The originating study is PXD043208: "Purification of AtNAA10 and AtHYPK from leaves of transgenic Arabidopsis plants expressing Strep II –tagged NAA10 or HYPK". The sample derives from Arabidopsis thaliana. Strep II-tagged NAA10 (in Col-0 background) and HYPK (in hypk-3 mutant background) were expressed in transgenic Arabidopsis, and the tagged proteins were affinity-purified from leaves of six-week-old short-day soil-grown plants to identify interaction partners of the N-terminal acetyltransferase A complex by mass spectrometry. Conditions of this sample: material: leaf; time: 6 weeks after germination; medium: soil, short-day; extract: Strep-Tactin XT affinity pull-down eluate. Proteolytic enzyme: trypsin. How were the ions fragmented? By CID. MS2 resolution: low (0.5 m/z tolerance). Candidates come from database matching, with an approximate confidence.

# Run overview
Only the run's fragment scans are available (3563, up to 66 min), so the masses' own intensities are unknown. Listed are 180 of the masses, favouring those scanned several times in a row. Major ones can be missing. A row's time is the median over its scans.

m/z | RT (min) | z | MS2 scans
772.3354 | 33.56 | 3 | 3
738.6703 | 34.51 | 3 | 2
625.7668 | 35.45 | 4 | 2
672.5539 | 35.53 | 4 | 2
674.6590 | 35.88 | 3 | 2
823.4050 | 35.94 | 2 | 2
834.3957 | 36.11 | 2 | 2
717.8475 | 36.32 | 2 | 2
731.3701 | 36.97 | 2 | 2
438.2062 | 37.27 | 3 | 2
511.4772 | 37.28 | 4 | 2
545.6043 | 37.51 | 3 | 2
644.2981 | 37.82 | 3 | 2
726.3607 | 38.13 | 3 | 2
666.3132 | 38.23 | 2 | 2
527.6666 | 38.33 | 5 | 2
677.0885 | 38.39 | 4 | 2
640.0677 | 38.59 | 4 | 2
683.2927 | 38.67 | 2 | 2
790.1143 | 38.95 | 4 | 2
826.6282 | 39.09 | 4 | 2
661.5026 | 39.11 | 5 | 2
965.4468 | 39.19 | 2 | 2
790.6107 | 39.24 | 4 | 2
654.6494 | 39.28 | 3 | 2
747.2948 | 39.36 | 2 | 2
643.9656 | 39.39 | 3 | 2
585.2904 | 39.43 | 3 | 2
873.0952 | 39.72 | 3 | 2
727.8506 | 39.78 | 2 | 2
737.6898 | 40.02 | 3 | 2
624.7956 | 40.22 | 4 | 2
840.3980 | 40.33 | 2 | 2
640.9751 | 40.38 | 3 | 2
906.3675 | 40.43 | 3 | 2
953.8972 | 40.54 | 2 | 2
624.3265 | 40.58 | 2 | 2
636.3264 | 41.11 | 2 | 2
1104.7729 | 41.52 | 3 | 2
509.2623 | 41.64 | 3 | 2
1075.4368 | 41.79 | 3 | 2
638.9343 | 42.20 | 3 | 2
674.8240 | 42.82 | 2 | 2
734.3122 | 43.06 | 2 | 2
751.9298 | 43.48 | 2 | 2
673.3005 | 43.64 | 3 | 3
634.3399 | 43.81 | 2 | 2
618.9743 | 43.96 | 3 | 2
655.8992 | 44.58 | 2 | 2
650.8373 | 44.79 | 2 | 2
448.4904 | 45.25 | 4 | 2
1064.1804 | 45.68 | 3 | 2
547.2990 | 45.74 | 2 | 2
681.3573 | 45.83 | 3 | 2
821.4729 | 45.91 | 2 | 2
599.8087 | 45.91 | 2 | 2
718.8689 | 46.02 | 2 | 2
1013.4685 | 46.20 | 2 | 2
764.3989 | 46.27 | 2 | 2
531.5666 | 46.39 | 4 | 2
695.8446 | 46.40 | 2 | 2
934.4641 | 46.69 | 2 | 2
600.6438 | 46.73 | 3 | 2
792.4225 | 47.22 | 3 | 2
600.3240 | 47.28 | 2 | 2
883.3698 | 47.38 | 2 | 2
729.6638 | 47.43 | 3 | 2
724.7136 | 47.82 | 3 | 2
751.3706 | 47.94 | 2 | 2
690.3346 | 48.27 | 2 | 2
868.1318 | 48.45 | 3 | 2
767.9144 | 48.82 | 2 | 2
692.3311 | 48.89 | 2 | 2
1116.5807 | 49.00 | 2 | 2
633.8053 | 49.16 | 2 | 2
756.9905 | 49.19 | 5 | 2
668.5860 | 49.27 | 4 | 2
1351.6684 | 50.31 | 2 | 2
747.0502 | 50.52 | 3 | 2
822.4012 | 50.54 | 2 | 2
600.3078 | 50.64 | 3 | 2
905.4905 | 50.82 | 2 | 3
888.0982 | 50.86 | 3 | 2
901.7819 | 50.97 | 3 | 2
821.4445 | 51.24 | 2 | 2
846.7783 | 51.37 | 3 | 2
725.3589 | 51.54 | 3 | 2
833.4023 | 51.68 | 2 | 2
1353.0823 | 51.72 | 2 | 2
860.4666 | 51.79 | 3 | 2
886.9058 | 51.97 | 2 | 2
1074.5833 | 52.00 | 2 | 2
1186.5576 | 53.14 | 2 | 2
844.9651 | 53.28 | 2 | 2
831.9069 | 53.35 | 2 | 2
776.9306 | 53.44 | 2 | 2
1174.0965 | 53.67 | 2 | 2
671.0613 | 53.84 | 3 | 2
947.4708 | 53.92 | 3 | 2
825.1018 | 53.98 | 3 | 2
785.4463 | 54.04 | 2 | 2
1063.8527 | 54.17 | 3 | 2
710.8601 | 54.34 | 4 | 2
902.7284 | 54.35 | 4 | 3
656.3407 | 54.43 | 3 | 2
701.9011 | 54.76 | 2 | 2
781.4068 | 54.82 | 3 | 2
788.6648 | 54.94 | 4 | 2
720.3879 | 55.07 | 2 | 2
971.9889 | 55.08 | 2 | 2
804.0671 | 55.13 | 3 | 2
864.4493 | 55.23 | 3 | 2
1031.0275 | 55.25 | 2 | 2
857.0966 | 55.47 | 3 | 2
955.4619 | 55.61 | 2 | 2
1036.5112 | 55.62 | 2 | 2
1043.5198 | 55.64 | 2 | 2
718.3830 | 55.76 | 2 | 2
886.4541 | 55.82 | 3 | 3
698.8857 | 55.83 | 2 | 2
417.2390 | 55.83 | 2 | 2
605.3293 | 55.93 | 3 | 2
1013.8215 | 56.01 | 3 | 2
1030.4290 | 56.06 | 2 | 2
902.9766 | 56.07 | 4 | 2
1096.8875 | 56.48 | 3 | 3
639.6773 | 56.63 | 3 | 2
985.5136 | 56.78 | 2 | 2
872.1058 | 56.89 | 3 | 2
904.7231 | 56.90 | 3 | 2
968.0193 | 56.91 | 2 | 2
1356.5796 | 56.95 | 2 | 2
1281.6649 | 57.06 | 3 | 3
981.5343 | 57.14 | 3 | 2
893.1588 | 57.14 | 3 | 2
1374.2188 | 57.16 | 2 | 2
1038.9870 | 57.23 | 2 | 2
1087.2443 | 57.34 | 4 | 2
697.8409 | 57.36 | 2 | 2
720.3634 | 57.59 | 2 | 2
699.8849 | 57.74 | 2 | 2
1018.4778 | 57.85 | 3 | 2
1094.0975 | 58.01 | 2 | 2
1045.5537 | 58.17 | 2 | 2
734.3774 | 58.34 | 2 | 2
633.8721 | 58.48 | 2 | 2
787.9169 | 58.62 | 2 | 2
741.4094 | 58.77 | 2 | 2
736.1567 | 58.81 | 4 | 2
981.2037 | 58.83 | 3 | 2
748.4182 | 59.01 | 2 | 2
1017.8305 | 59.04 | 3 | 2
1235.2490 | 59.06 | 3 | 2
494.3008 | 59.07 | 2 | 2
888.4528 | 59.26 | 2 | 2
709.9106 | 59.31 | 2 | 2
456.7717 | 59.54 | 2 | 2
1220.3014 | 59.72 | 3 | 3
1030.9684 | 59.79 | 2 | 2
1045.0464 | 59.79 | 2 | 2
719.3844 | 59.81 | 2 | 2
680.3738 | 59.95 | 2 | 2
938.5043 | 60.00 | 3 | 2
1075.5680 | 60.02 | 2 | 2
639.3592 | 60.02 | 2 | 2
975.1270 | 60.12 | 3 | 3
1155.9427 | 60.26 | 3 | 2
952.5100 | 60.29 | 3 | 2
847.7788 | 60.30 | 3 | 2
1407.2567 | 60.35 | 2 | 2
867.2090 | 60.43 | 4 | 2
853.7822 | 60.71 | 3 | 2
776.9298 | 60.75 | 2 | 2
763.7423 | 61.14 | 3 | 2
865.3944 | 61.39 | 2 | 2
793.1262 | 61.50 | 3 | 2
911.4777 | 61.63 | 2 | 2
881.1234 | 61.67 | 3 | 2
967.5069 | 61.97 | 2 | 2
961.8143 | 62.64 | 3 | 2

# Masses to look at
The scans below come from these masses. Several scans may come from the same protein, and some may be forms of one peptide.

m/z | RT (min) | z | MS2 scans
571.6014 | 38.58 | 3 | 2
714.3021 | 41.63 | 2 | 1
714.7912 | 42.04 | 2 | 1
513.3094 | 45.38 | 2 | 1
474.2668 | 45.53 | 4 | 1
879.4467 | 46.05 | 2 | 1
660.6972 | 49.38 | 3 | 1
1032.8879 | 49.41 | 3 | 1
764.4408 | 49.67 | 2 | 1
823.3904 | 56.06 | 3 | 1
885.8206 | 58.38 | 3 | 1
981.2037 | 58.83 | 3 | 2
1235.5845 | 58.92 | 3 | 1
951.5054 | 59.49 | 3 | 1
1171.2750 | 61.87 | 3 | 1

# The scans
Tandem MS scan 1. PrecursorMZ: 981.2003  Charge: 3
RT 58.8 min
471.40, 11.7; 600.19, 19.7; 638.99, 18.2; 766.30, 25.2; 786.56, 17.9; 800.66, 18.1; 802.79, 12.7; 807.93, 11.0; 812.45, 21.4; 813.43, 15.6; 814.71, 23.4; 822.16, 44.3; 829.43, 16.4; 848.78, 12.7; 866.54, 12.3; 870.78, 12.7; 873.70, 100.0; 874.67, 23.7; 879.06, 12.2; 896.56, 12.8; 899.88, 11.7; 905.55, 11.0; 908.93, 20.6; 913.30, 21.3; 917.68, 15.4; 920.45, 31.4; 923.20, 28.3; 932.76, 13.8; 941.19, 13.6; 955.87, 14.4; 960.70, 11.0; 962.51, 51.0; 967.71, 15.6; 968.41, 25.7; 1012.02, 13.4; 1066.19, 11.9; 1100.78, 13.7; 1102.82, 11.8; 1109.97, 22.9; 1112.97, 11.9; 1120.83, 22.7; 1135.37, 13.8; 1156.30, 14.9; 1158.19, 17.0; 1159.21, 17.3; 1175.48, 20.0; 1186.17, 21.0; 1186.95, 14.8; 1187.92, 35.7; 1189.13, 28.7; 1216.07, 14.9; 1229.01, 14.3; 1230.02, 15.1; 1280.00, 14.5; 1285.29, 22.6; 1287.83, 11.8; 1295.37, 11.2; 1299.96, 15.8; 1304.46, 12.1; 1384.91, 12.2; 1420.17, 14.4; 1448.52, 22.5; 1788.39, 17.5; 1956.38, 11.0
Suggested sequence: VTRC(cam)ALQNAASVAGMVLTTQAIVVDKPK
How sure: very low
Lower-ranked matches: ILREDGEPVGYNDALITVLPSFPGIKK (very low); ILREDGEPVGYNDALISILPSFPGIKK (very low)
Another sequence also explains some of the peaks.
Protein: Chaperonin 60 subunit alpha 1, chloroplastic (CPN60A1, P21238), if the peptide is right
Marked peaks (best match): y15(2+) = 800.66 | b7 = 829.43 | b15(2+) = 766.30 | b27(3+) = 932.76 | b7-NH3 = 812.45 | y18-H2O(2+) or y18-NH3(2+) = 920.45

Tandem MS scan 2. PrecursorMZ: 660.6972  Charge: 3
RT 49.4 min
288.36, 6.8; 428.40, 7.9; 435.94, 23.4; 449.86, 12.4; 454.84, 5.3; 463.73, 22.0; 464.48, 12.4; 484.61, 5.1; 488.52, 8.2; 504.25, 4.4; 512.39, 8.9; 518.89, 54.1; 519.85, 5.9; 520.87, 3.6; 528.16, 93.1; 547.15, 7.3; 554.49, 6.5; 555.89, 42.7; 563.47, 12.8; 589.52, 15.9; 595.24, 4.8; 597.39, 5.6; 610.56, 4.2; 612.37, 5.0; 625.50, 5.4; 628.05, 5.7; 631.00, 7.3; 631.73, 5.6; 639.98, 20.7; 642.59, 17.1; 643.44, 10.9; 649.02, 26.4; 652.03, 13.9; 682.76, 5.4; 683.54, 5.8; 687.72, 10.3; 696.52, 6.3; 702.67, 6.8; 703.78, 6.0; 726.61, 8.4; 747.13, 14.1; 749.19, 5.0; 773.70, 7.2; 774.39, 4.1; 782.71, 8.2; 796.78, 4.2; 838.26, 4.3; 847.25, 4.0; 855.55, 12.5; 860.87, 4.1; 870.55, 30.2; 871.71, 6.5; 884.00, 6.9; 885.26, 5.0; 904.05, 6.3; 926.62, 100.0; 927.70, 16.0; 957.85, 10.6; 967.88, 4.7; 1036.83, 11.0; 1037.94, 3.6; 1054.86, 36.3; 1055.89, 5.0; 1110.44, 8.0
Suggested sequence: NQKLLEEAPSPALTAELR
How sure: high
Protein: Biotin carboxylase, chloroplastic (CAC2, O04983)
Marked peaks: y2 = 288.36 | y4 = 488.52 | y5 = 589.52 | y6 = 702.67 | y8 = 870.55 | y8(2+) = 435.94 | y9 = 957.85 | y10 = 1054.86 | y10(2+) = 528.16 | y11(2+) = 563.47 | y12(2+) = 628.05 | y14(2+) = 749.19 | b4 = 484.61 | b6 = 726.61 | b7 = 855.55 | b8 = 926.62 | b9(2+) = 512.39 | b10(2+) = 555.89 | b12(2+) = 639.98 | b13(2+) = 696.52 | b14(2+) = 747.13 | b15(2+) = 782.71 | b16(2+) = 847.25 | b13-H2O(2+) = 687.72 | y8 13C = 871.71 | b8 13C = 927.70 | y10 13C = 1055.89

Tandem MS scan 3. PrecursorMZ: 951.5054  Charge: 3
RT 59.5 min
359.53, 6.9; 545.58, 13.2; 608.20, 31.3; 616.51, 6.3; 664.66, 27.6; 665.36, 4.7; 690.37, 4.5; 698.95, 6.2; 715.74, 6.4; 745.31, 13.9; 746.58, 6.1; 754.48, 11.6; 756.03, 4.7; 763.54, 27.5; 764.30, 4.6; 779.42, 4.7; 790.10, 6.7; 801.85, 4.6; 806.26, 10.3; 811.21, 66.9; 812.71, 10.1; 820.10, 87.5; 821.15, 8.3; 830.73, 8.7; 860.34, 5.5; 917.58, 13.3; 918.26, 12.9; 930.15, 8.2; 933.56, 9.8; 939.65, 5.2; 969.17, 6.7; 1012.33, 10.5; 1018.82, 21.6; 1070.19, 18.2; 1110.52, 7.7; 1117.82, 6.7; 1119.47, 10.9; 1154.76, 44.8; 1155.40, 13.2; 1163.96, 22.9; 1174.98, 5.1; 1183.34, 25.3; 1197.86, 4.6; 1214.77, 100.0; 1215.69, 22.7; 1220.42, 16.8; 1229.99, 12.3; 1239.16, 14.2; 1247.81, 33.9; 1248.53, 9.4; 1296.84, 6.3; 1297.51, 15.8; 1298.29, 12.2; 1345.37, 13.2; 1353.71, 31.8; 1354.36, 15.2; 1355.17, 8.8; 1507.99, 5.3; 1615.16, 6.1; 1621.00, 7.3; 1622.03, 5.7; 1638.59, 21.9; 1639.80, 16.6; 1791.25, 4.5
Suggested sequence: EGQVIGYLHQLGTELPVTSDVAGEVLK
How sure: high
Protein: AT3g56130/F18O21_90 (BLP3, Q93W03)
Marked peaks: y3 = 359.53 | y5 = 545.58 | y6 = 616.51 | y7 = 715.74 | y8 = 830.73 | y9 = 917.58 | y10 = 1018.82 | y11 = 1117.82 | y12 = 1214.77 | y12(2+) = 608.20 | y13(2+) = 664.66 | y15(2+) = 779.42 | y16 = 1615.16 | y19(3+) = 665.36 | y22(2+) = 1163.96 | y23(2+) = 1220.42 | b13(2+) = 698.95 | b14(2+) = 763.54 | b15(2+) = 820.10 | b17(2+) = 918.26 | b19(2+) = 1012.33 | b21(2+) = 1119.47 | b22(2+) = 1154.76 | b23(2+) = 1183.34 | b24(2+) = 1247.81 | b25(2+) = 1297.51 | b26(2+) = 1353.71 | y12-NH3 = 1197.86 | b14-H2O = 1507.99 | b14-H2O(2+) = 754.48 | b15-H2O = 1621.00 | b15-H2O(2+) = 811.21 | y12 13C = 1215.69 | b15-H2O 13C = 1622.03

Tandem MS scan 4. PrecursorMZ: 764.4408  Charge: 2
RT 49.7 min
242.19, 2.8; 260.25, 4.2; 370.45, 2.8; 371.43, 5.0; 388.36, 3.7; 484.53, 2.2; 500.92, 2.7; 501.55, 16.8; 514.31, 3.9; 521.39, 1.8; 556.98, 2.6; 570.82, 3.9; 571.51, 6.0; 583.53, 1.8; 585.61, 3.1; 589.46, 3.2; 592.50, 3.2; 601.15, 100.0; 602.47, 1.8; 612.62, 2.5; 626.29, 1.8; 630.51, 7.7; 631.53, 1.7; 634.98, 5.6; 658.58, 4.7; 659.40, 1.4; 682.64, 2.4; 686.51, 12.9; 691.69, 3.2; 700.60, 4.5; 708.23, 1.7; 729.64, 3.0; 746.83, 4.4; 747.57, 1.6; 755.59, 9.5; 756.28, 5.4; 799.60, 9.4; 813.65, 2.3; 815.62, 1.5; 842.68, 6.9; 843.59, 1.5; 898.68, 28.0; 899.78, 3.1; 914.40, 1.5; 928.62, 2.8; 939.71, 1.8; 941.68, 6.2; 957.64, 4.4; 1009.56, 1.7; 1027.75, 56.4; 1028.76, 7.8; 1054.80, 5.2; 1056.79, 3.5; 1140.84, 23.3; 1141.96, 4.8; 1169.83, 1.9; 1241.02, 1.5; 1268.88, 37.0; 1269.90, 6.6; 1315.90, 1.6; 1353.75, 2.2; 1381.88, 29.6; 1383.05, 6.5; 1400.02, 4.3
Suggested sequence: LVDSRDIVELQLK
How sure: high
Protein: Biotin carboxyl carrier protein of acetyl-CoA carboxylase 1, chloroplastic (BCCP1, Q42533)
Marked peaks: y2 = 260.25 | y3 = 388.36 | y4 = 501.55 | y5 = 630.51 | y6 = 729.64 | y7 = 842.68 | y8 = 957.64 | y10(2+) = 601.15 | b5 = 571.51 | b6 = 686.51 | b7 = 799.60 | b8 = 898.68 | b9 = 1027.75 | b10 = 1140.84 | b11 = 1268.88 | b12 = 1381.88 | y3-H2O = 370.45 | y3-NH3 = 371.43 | y4-NH3 = 484.53 | y5-H2O = 612.62 | y8-H2O = 939.71 | p-H2O(2+) = 755.59 | y5 13C = 631.53 | y7 13C = 843.59 | b8 13C = 899.78 | b9 13C = 1028.76 | b10 13C = 1141.96 | b11 13C = 1269.90 | b12 13C = 1383.05

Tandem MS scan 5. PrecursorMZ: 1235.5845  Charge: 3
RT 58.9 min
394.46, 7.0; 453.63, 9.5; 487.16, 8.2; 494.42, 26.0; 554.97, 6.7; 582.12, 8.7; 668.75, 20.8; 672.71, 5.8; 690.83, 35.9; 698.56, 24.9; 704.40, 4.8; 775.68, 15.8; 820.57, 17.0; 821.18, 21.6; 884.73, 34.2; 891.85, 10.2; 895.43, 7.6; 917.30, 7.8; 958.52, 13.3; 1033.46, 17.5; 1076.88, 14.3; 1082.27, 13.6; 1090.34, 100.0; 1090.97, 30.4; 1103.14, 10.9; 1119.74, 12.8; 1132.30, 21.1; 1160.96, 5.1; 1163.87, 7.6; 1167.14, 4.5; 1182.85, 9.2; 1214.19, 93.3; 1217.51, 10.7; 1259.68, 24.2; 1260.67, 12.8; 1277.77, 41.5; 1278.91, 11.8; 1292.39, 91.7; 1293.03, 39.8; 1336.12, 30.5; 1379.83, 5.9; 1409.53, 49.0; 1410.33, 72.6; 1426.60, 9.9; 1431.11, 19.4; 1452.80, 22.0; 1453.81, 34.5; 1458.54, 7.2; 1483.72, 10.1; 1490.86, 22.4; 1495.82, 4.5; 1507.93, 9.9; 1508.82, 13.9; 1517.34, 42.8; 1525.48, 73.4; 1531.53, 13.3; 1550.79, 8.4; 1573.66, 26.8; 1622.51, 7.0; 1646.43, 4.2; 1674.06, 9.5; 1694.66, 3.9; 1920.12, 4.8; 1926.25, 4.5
Suggested sequence: SAAEEALQSFSGVTM(ox)PN(deam)AEQPFRLNWASFSTGEK
How sure: very low
Lower-ranked matches: SAAEEALQSFSGVTM(ox)PNAEQ(deam)PFRLNWASFSTGEK (very low); SAAEEALQSFSGVTM(ox)PNAEQPFRLN(deam)WASFSTGEK (very low)
The fragments leave the site open.
Protein: Polyadenylate-binding protein RBP47A (RBP47A, F4I3B3), if the peptide is right
Marked peaks (best match): y12(2+) = 698.56 | y14(2+) = 820.57 | y15(2+) = 884.73 | y19(2+) = 1090.34 | y23(2+) = 1292.39 | y24(2+) = 1336.12 | y25(2+) = 1409.53 | y27(2+) = 1517.34 | y28(2+) = 1573.66 | y30(2+) = 1674.06 | b13 = 1277.77 | b21(2+) = 1082.27 | b13-H2O = 1259.68 | b15-H2O = 1507.93 | b19-H2O = 1920.12 | b20(2+) or y18-H2O(2+) = 1033.46 | b13-H2O 13C = 1260.67 | b13 13C = 1278.91

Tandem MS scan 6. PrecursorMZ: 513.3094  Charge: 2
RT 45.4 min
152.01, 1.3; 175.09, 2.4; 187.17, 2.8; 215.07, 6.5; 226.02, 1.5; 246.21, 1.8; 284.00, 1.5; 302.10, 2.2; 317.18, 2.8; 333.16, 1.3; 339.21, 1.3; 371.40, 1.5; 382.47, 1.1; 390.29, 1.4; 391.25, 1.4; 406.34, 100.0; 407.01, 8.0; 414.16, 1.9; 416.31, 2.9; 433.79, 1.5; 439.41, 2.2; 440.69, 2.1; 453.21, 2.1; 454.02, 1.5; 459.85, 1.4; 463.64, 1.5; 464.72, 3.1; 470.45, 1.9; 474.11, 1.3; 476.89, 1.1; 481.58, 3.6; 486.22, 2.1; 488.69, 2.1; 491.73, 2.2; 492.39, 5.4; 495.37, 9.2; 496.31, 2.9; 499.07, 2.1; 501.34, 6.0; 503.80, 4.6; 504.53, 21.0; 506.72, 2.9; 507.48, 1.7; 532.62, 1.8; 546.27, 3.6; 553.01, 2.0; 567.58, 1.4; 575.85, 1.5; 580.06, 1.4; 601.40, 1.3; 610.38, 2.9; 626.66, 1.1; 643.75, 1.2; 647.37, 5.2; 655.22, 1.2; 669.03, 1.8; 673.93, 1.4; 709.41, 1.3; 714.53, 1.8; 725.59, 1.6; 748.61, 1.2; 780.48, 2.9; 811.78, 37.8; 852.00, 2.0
Suggested sequence: LTPIQGAVAR
How sure: high
Protein: Pollen Ole e 1 allergen and extensin family protein (C24_LOCUS11121, A0A5S9X8L7)
Marked peaks: y1 = 175.09 | y4 = 416.31 | y8(2+) = 406.34 | b2 = 215.07 | b6 = 610.38 | b8 = 780.48 | a2 = 187.17 | p-H2O(2+) = 504.53

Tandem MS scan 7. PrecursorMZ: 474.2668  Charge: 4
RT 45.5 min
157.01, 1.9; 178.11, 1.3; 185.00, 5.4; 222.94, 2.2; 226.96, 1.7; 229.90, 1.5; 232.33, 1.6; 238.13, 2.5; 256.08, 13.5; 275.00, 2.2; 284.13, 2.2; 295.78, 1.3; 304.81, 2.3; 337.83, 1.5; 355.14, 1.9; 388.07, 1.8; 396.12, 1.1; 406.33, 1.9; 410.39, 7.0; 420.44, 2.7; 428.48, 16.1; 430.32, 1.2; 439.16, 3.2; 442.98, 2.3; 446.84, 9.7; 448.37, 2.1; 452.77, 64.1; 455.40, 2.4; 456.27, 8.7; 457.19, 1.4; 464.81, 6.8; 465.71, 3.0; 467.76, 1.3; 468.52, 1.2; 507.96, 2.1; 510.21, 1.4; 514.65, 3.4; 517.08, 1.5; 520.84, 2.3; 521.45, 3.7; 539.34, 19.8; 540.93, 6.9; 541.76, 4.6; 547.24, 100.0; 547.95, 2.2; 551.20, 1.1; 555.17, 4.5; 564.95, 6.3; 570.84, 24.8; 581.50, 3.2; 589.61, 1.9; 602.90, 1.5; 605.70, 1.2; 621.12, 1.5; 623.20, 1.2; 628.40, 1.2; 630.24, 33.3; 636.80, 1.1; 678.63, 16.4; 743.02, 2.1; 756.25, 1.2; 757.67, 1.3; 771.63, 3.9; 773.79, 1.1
Suggested sequence: SPAPGEPPFIKVGDKVQK
How sure: high
Protein: Biotin carboxyl carrier protein of acetyl-CoA carboxylase 1, chloroplastic (BCCP1, Q42533)
Marked peaks: y10(2+) = 581.50 | y11(2+) = 630.24 | y12(2+) = 678.63 | y12(3+) = 452.77 | y13(2+) = 743.02 | y14(2+) = 771.63 | y15(3+) = 547.24 | y16(3+) = 570.84 | b2 = 185.00 | b3 = 256.08 | b5 = 410.39 | b6 = 539.34 | y12-H2O(3+) = 446.84 | b3-H2O = 238.13

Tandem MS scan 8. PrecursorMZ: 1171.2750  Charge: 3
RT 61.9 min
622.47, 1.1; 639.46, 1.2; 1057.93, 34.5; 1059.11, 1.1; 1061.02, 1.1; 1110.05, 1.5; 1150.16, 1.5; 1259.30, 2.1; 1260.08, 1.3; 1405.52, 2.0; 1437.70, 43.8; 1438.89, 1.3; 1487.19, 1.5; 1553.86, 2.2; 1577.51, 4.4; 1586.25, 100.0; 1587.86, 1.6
Suggested sequence: NAGVPTVPGSDGLLQSTEEAVRVANEIGFPVM(ox)IK
How sure: low
Protein: Biotin carboxylase, chloroplastic (CAC2, O04983), if the peptide is right
Marked peaks: y23(2+) = 1259.30 | y27(2+) = 1437.70 | y30(2+) = 1586.25 | y30(3+) = 1057.93

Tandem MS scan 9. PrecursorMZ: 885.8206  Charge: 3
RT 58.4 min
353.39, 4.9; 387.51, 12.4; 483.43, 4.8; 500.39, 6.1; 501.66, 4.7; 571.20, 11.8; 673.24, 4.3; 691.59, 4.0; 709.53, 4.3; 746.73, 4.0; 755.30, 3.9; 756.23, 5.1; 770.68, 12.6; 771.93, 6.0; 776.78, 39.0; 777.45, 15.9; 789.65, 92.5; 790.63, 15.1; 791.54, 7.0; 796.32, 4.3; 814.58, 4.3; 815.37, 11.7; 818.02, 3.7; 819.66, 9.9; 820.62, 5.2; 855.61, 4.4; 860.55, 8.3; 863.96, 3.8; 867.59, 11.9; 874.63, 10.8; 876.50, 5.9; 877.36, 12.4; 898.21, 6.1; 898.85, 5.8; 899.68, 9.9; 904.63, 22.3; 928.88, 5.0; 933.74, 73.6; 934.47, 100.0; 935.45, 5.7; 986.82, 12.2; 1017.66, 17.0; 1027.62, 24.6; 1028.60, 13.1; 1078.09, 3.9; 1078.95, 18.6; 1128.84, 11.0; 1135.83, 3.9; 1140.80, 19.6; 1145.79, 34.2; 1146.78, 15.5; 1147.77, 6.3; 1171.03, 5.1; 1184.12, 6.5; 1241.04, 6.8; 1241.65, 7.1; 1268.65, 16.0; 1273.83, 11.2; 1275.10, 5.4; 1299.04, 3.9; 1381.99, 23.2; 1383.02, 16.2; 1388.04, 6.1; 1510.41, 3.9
Suggested sequence: LVDSRDIVELQLKQLDC(cam)ELVIR at M+1
How sure: medium
Lower-ranked matches: LVDSRDIVELQLKQ(deam)LDC(cam)ELVIR (very low)
Protein: Biotin carboxyl carrier protein of acetyl-CoA carboxylase 1, chloroplastic (BCCP1, Q42533)
Marked peaks (best match): y3 = 387.51 | y6 = 789.65 | y7 = 904.63 | y8 = 1017.66 | y9 = 1145.79 | y10 = 1273.83 | y13(2+) = 814.58 | y15(2+) = 928.88 | y19(3+) = 776.78 | b8 = 898.85 | b9 = 1027.62 | b10 = 1140.80 | b10(2+) = 571.20 | b11 = 1268.65 | b12 = 1381.99 | b12(2+) = 691.59 | b14(2+) = 819.66 | b15(2+) = 876.50 | b16(2+) = 933.74 | b21(2+) = 1241.04 | y4-NH3 = 483.43 | y9-NH3 = 1128.84 | b13-H2O(2+) = 746.73 | y6 13C = 790.63 | b9 13C = 1028.60 | y9 13C = 1146.78 | b12 13C = 1383.02

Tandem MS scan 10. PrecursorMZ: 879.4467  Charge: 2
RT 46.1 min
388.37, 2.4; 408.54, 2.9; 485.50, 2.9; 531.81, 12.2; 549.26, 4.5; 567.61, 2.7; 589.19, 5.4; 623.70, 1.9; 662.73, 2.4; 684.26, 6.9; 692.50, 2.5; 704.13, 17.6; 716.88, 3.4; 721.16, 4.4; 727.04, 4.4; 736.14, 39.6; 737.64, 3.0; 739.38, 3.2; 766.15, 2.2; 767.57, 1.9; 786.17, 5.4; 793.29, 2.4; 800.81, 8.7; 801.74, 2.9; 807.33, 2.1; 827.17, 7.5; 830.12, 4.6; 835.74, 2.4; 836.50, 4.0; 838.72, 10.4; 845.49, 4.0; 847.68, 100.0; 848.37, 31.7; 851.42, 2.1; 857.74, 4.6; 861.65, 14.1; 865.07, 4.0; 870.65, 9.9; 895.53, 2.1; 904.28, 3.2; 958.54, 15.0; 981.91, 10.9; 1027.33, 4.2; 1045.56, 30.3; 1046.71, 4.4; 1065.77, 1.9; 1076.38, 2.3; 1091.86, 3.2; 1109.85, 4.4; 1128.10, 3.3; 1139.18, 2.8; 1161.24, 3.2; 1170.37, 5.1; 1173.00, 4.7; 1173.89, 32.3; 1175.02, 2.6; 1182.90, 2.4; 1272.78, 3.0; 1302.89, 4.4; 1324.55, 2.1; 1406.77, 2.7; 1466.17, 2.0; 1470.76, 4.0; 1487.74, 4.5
Suggested sequence: SSLPTVKSPM(ox)AGTFYR
How sure: high
Protein: Biotin carboxyl carrier protein of acetyl-CoA carboxylase 1, chloroplastic (BCCP1, Q42533)
Marked peaks: y3 = 485.50 | y7 = 861.65 | y8 = 958.54 | y9 = 1045.56 | y10 = 1173.89 | y11 = 1272.78 | y13(2+) = 736.14 | b8 = 800.81 | b12 = 1173.00 | b6-H2O = 567.61 | p-H2O(2+) = 870.65 | b8 13C = 801.74 | y9 13C = 1046.71 | y10 13C = 1175.02

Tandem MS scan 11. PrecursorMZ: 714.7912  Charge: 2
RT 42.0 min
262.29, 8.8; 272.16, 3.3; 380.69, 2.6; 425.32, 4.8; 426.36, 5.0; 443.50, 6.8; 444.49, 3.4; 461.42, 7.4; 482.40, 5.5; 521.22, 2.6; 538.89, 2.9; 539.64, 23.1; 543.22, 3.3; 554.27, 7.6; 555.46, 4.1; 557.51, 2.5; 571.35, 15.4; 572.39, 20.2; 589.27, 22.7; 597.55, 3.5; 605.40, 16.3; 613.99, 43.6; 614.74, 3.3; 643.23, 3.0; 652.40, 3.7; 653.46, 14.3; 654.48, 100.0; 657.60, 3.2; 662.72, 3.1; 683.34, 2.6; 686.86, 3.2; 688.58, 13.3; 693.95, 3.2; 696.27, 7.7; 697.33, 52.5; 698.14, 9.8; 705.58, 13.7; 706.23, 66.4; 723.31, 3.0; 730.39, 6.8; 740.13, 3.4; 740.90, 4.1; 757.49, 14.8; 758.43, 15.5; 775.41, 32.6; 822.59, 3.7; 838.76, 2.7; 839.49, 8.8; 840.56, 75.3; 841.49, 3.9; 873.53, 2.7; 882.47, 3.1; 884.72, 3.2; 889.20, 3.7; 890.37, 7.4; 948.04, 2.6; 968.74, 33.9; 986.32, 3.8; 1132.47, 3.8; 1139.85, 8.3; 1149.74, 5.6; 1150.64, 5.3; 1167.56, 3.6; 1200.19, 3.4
Suggested sequence: SDSGNQWN(deam)GGYSR
How sure: high
Protein: Polyadenylate-binding protein RBP47A (RBP47A, F4I3B3)
Marked peaks: y3 = 425.32 | y4 = 482.40 | y5 = 539.64 | y6 = 654.48 | y7 = 840.56 | y8 = 968.74 | y10 = 1139.85 | y11(2+) = 613.99 | b5 = 461.42 | b6 = 589.27 | b7 = 775.41 | b8 = 890.37 | b11 = 1167.56 | y7-H2O = 822.59 | b3-H2O = 272.16 | b6-H2O = 571.35 | b6-NH3 = 572.39 | b7-H2O = 757.49 | b7-NH3 = 758.43 | b8-NH3 = 873.53 | b11-H2O = 1149.74 | y2 or a3 = 262.29 | p-H2O(2+) = 706.23 | y7 13C = 841.49

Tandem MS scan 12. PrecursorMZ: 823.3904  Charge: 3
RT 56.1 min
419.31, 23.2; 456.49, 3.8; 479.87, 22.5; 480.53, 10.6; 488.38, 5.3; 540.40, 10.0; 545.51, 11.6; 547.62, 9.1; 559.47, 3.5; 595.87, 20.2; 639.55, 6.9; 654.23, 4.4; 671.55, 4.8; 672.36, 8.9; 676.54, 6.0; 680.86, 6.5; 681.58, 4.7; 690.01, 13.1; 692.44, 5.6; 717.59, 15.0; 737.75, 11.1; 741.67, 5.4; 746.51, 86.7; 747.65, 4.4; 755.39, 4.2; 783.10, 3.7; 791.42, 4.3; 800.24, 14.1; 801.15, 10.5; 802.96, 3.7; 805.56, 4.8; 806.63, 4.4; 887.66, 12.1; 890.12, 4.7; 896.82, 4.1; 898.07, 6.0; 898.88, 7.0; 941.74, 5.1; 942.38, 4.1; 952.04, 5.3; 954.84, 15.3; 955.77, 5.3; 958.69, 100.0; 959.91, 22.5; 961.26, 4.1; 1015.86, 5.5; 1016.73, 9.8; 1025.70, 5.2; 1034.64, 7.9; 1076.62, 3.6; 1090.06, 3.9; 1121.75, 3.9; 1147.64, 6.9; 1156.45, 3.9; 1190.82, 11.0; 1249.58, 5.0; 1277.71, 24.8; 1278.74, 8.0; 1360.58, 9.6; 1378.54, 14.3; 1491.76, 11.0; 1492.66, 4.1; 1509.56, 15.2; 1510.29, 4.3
Suggested sequence: SAAEEALQSFSGVTMPNAEQPFR at M+1
How sure: fairly high
Protein: Polyadenylate-binding protein RBP47A (RBP47A, F4I3B3)
Marked peaks: y3 = 419.31 | y4 = 547.62 | y5 = 676.54 | y8 = 958.69 | y8(2+) = 479.87 | y9(2+) = 545.51 | y10(2+) = 595.87 | y13(2+) = 717.59 | y17(2+) = 954.84 | b5 = 488.38 | b6 = 559.47 | b7 = 672.36 | b8 = 800.24 | b10 = 1034.64 | b11 = 1121.75 | b13 = 1277.71 | b13(2+) = 639.55 | b14 = 1378.54 | b14(2+) = 690.01 | b15 = 1509.56 | b15(2+) = 755.39 | b19(2+) = 961.26 | b14-H2O(2+) = 680.86 | b15-H2O = 1491.76 | b15-H2O(2+) = 746.51 | b19-H2O(2+) = 952.04 | b9 or b18-H2O(2+) = 887.66 | y22(2+) or y10 = 1190.82 | b13 13C = 1278.74 | b15-H2O 13C = 1492.66

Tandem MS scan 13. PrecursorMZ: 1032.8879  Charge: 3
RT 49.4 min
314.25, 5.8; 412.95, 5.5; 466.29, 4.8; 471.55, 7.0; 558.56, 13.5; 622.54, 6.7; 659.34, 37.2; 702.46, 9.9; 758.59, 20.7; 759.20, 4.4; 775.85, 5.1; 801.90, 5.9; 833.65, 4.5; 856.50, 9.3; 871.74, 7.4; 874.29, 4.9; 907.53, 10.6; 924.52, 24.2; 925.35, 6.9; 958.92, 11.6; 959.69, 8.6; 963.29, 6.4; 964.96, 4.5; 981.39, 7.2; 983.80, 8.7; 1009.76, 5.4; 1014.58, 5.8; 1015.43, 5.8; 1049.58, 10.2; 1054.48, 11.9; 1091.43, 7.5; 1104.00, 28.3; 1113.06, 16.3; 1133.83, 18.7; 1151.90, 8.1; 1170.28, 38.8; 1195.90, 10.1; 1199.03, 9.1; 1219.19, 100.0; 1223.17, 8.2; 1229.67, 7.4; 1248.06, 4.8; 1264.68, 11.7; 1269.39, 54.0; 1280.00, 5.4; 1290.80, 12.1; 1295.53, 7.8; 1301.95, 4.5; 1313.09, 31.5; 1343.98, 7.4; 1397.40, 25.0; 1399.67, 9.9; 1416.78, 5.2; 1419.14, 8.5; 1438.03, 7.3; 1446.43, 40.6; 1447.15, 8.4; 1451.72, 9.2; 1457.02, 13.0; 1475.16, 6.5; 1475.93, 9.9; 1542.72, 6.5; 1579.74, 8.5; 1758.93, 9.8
Suggested sequence: NTSYGKPAKLAALEASGSTN(deam)YVLVTSPAVGK at M+1
How sure: low
Lower-ranked matches: NTSYGKPAKLAALEASGSTNYVLVTSPAVGK at M+2 (very low)
The extra dalton could be deamidation or an isotope peak.
Protein: AT3g56130/F18O21_90 (BLP3, Q93W03)
Marked peaks (best match): y5 = 471.55 | y6 = 558.56 | y7 = 659.34 | y8 = 758.59 | y9 = 871.74 | y11 = 1133.83 | y25(2+) = 1223.17 | b4 = 466.29 | b18(2+) = 874.29 | b19(2+) = 924.52 | b22(2+) = 1113.06 | b24(2+) = 1219.19 | b25(2+) = 1269.39 | b26(2+) = 1313.09 | b29(2+) = 1446.43 | y21-H2O(2+) = 1009.76 | b29-H2O(2+) = 1438.03 | y28(2+) or b28(2+) = 1397.40

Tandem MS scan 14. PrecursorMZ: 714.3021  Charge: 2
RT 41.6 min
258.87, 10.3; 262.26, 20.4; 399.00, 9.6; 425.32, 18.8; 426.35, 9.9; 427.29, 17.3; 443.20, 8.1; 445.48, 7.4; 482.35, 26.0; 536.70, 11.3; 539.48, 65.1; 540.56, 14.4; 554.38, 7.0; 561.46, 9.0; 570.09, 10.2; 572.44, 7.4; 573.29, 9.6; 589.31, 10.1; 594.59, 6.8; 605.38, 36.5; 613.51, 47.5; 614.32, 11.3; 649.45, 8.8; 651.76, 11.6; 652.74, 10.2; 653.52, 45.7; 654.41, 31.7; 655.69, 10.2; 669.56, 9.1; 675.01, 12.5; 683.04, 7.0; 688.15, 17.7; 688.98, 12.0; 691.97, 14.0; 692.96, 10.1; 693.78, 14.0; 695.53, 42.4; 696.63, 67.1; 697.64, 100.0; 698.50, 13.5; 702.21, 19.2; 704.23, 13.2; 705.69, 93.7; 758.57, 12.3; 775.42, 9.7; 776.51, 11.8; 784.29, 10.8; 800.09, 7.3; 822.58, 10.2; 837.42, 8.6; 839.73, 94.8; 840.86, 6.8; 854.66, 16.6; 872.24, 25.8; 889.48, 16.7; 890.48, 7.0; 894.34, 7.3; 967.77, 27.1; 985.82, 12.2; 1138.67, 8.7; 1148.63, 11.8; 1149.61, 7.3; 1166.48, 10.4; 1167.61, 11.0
Compared with scan 11, the neutral mass is about 0.98 Da lighter. Recurring here: that scan's b6, b7, y3, y4, y5 and y11(2+).
Suggested sequence: SDSGNQWNGGYSR
How sure: high
Protein: Polyadenylate-binding protein RBP47A (RBP47A, F4I3B3)
Marked peaks: y3 = 425.32 | y4 = 482.35 | y5 = 539.48 | y6 = 653.52 | y7 = 839.73 | y8 = 967.77 | y10 = 1138.67 | y10(2+) = 570.09 | y11(2+) = 613.51 | b6 = 589.31 | b7 = 775.42 | b8 = 889.48 | b11 = 1166.48 | y7-NH3 = 822.58 | b5-H2O = 443.20 | b6-NH3 = 572.44 | b11-H2O = 1148.63 | y2 or a3 = 262.26 | p-H2O(2+) = 705.69 | y5 13C = 540.56 | y7 13C = 840.86 | b8 13C = 890.48

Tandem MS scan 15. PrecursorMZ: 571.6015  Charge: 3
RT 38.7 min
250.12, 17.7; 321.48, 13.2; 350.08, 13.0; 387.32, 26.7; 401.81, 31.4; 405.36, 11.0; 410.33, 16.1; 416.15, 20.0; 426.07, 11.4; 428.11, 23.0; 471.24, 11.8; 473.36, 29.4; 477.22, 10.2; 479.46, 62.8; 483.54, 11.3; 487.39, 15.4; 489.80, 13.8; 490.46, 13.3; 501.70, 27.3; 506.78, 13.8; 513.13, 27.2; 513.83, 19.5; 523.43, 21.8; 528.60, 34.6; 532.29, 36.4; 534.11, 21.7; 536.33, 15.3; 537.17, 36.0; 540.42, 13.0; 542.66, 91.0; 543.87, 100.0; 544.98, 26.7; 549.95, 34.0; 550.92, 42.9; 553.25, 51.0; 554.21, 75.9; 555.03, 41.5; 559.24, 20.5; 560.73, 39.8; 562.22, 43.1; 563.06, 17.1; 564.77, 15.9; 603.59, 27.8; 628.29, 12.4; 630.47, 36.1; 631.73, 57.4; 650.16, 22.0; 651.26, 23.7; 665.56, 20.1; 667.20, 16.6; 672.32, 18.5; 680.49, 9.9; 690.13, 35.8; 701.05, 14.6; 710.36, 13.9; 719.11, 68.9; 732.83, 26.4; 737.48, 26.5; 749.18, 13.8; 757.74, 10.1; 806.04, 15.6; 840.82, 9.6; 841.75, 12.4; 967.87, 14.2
Suggested sequence: M(ox)RSNPMFSRDSGPGR at M+2
How sure: medium
Lower-ranked matches: MRSNPM(ox)FSRDSGPGR at M+2 (very low)
The fragments leave the site open.
Protein: Zinc finger CCCH domain-containing protein 41 (At3g27700, Q9LVX1)
Marked peaks (best match): y5 = 473.36 | y8(2+) = 416.15 | y9(2+) = 489.80 | b9(2+) = 562.22

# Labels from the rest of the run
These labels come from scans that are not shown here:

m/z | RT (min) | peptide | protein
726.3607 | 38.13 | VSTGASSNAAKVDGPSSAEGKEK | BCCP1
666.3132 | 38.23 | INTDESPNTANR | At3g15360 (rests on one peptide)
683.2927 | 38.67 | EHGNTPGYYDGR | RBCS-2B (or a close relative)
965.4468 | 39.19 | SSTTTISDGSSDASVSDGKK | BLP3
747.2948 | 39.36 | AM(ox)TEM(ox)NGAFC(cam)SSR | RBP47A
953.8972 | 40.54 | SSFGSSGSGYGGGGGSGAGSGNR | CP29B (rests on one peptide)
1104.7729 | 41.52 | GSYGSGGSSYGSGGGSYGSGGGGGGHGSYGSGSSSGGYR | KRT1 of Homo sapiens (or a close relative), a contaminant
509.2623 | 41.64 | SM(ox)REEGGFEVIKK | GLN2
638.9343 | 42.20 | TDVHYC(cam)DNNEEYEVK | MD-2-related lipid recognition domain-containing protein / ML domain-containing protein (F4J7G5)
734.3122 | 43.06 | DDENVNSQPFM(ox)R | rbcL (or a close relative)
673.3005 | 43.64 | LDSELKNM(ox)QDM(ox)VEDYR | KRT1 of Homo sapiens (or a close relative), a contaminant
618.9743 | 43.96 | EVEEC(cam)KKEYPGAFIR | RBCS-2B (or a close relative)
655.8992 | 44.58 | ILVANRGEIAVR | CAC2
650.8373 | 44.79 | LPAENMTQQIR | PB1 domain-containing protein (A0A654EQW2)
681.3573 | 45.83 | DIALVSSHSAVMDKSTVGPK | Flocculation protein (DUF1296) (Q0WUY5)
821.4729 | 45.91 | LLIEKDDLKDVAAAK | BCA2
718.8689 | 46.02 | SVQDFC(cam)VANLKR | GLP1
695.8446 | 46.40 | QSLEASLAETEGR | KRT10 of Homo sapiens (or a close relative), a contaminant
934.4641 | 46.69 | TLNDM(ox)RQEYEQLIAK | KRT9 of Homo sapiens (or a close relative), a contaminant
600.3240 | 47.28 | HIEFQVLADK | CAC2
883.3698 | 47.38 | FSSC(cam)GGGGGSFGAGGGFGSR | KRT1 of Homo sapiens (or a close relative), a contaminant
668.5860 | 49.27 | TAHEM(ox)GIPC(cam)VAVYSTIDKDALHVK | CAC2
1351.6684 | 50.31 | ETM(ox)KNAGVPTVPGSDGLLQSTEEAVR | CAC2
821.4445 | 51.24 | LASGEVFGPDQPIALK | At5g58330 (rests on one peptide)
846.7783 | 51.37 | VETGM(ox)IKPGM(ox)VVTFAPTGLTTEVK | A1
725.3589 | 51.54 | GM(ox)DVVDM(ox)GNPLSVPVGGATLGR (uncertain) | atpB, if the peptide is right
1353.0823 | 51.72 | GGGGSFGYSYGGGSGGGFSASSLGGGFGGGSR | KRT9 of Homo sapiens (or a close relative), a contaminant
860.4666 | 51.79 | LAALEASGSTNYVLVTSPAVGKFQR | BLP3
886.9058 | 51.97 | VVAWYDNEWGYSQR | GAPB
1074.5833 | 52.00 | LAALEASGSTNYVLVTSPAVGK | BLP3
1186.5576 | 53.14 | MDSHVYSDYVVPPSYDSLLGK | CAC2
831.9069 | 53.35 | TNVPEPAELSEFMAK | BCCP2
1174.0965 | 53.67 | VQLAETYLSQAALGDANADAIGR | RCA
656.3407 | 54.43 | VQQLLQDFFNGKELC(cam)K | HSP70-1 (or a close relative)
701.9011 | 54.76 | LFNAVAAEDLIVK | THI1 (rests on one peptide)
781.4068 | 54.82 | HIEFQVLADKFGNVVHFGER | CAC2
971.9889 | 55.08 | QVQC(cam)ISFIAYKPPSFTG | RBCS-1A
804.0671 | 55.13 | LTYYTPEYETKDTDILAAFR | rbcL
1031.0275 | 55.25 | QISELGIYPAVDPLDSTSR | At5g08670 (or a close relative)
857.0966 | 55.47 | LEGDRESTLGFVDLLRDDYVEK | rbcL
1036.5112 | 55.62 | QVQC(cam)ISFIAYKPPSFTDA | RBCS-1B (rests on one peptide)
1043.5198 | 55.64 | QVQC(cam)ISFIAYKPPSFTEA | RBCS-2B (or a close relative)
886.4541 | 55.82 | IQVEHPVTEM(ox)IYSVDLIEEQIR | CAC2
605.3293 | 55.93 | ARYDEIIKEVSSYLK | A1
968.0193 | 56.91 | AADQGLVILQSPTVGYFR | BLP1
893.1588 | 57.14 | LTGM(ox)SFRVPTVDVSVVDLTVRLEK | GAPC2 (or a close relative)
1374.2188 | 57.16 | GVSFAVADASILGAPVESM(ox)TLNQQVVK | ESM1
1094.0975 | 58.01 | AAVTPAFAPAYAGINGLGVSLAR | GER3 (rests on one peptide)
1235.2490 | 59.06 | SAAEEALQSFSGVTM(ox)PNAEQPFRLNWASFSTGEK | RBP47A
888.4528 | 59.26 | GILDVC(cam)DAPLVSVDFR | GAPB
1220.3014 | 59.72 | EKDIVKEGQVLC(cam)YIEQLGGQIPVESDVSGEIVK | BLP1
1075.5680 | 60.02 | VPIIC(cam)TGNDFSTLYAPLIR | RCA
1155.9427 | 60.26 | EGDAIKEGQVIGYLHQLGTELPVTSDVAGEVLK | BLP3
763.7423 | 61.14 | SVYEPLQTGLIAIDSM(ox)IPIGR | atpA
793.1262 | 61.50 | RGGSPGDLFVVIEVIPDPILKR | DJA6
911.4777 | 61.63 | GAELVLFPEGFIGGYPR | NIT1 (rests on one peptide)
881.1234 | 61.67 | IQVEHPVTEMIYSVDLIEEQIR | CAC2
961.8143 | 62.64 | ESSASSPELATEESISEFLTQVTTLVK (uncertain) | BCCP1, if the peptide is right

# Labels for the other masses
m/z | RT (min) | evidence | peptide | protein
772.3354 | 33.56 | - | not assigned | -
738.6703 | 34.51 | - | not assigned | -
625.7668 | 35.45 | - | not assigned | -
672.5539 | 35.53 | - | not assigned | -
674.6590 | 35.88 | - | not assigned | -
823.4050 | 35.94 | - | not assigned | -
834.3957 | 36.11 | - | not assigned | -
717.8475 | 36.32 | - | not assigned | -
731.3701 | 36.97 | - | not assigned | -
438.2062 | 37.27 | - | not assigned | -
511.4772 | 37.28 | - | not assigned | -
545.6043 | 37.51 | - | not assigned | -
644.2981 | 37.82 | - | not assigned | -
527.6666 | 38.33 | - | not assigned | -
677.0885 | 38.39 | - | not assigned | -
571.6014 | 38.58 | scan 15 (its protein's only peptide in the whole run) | M(ox)RSNPMFSRDSGPGR at M+2 (site uncertain) | At3g27700 (rests on one peptide)
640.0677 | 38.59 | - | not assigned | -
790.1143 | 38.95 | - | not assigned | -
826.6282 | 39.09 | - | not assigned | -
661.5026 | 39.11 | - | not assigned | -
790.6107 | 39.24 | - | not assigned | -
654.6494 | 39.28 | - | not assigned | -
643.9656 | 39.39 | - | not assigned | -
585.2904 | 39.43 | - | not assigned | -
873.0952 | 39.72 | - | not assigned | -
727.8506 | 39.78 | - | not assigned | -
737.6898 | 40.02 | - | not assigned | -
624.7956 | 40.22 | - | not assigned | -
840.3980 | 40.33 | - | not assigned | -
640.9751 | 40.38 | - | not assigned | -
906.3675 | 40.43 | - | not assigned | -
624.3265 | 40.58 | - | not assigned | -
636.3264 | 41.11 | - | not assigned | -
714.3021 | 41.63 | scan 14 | SDSGNQWNGGYSR | RBP47A
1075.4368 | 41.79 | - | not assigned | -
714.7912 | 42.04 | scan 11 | SDSGNQWN(deam)GGYSR | RBP47A
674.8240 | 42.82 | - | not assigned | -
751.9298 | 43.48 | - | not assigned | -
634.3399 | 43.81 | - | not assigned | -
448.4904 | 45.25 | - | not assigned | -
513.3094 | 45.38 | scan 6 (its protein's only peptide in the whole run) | LTPIQGAVAR | Pollen Ole e 1 allergen and extensin family protein (A0A5S9X8L7) (rests on one peptide)
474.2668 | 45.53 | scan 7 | SPAPGEPPFIKVGDKVQK | BCCP1
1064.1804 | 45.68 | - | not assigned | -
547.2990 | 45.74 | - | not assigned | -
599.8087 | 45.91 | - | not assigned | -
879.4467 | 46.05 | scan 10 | SSLPTVKSPM(ox)AGTFYR | BCCP1
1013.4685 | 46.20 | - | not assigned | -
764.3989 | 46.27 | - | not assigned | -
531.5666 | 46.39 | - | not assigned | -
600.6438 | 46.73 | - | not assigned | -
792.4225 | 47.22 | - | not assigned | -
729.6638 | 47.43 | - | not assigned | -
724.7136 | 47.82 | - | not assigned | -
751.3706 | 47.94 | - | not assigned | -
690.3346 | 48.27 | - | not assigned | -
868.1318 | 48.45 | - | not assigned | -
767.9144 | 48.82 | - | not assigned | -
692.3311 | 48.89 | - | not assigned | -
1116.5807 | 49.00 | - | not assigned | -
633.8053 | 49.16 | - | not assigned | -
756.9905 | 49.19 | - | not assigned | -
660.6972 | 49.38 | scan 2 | NQKLLEEAPSPALTAELR | CAC2
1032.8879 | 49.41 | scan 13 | NTSYGKPAKLAALEASGSTN(deam)YVLVTSPAVGK at M+1 (uncertain) | BLP3
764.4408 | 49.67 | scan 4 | LVDSRDIVELQLK | BCCP1
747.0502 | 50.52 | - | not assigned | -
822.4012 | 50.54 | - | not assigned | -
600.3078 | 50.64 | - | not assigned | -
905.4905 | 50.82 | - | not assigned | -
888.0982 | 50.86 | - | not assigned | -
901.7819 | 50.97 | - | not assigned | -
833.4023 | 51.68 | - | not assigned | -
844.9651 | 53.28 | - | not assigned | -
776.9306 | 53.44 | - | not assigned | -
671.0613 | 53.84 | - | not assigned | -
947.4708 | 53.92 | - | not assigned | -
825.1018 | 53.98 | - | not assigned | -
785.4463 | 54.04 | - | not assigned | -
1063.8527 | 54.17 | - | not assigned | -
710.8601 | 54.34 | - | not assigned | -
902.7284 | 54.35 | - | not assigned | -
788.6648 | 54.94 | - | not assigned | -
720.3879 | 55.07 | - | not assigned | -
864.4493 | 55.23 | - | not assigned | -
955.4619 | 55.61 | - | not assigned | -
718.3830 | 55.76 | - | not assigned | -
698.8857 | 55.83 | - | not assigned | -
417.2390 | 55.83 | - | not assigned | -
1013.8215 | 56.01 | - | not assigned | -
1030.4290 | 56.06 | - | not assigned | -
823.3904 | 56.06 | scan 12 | SAAEEALQSFSGVTMPNAEQPFR at M+1 | RBP47A
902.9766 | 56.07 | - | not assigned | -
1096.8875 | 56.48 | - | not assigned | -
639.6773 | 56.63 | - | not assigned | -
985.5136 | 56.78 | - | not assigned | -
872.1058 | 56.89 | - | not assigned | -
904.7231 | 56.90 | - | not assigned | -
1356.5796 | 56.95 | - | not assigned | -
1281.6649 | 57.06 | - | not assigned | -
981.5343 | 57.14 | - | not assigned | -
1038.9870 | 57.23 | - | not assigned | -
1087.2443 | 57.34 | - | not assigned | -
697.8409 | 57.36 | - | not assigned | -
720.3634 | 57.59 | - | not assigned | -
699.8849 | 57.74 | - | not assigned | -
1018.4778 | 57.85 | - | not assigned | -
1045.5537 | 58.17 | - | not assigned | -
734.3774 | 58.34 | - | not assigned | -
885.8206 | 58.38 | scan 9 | LVDSRDIVELQLKQLDC(cam)ELVIR at M+1 (modification uncertain) | BCCP1
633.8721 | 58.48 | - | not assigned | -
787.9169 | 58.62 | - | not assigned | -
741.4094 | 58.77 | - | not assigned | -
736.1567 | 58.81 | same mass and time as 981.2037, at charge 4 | VTRC(cam)ALQNAASVAGMVLTTQAIVVDKPK (only a guess) | CPN60A1, if the peptide is right
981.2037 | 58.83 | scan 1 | VTRC(cam)ALQNAASVAGMVLTTQAIVVDKPK (only a guess) | CPN60A1, if the peptide is right
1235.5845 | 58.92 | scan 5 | SAAEEALQSFSGVTM(ox)PN(deam)AEQPFRLNWASFSTGEK (only a guess) | RBP47A, if the peptide is right
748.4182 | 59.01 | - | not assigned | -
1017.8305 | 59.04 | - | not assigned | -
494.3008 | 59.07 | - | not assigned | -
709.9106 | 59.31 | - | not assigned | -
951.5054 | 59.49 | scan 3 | EGQVIGYLHQLGTELPVTSDVAGEVLK | BLP3
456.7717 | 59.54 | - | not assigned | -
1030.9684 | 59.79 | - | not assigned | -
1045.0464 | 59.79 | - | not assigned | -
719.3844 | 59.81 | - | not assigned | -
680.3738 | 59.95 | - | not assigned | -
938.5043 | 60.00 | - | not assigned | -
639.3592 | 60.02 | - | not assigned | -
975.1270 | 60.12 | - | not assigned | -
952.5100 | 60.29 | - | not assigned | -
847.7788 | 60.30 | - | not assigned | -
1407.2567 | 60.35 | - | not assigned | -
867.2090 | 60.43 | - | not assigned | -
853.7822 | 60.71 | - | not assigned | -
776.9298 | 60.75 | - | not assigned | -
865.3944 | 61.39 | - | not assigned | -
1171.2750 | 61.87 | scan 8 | NAGVPTVPGSDGLLQSTEEAVRVANEIGFPVM(ox)IK (uncertain) | CAC2, if the peptide is right
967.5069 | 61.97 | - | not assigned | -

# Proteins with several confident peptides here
- Scans 3 and 13: 2 peptides of AT3g56130/F18O21_90 (BLP3, Q93W03). These scans cover residues 173-203 and 227-253 of its 281 residues.
- Scans 4, 7, 9 and 10: 4 peptides of Biotin carboxyl carrier protein of acetyl-CoA carboxylase 1, chloroplastic (BCCP1, Q42533). These scans cover residues 121-142 and 201-234 of its 280 residues.
- Scans 11, 12 and 14: 2 peptides of Polyadenylate-binding protein RBP47A (RBP47A, F4I3B3). These scans cover residues 171-193 and 406-418 of its 445 residues. Scan 5 may belong here too.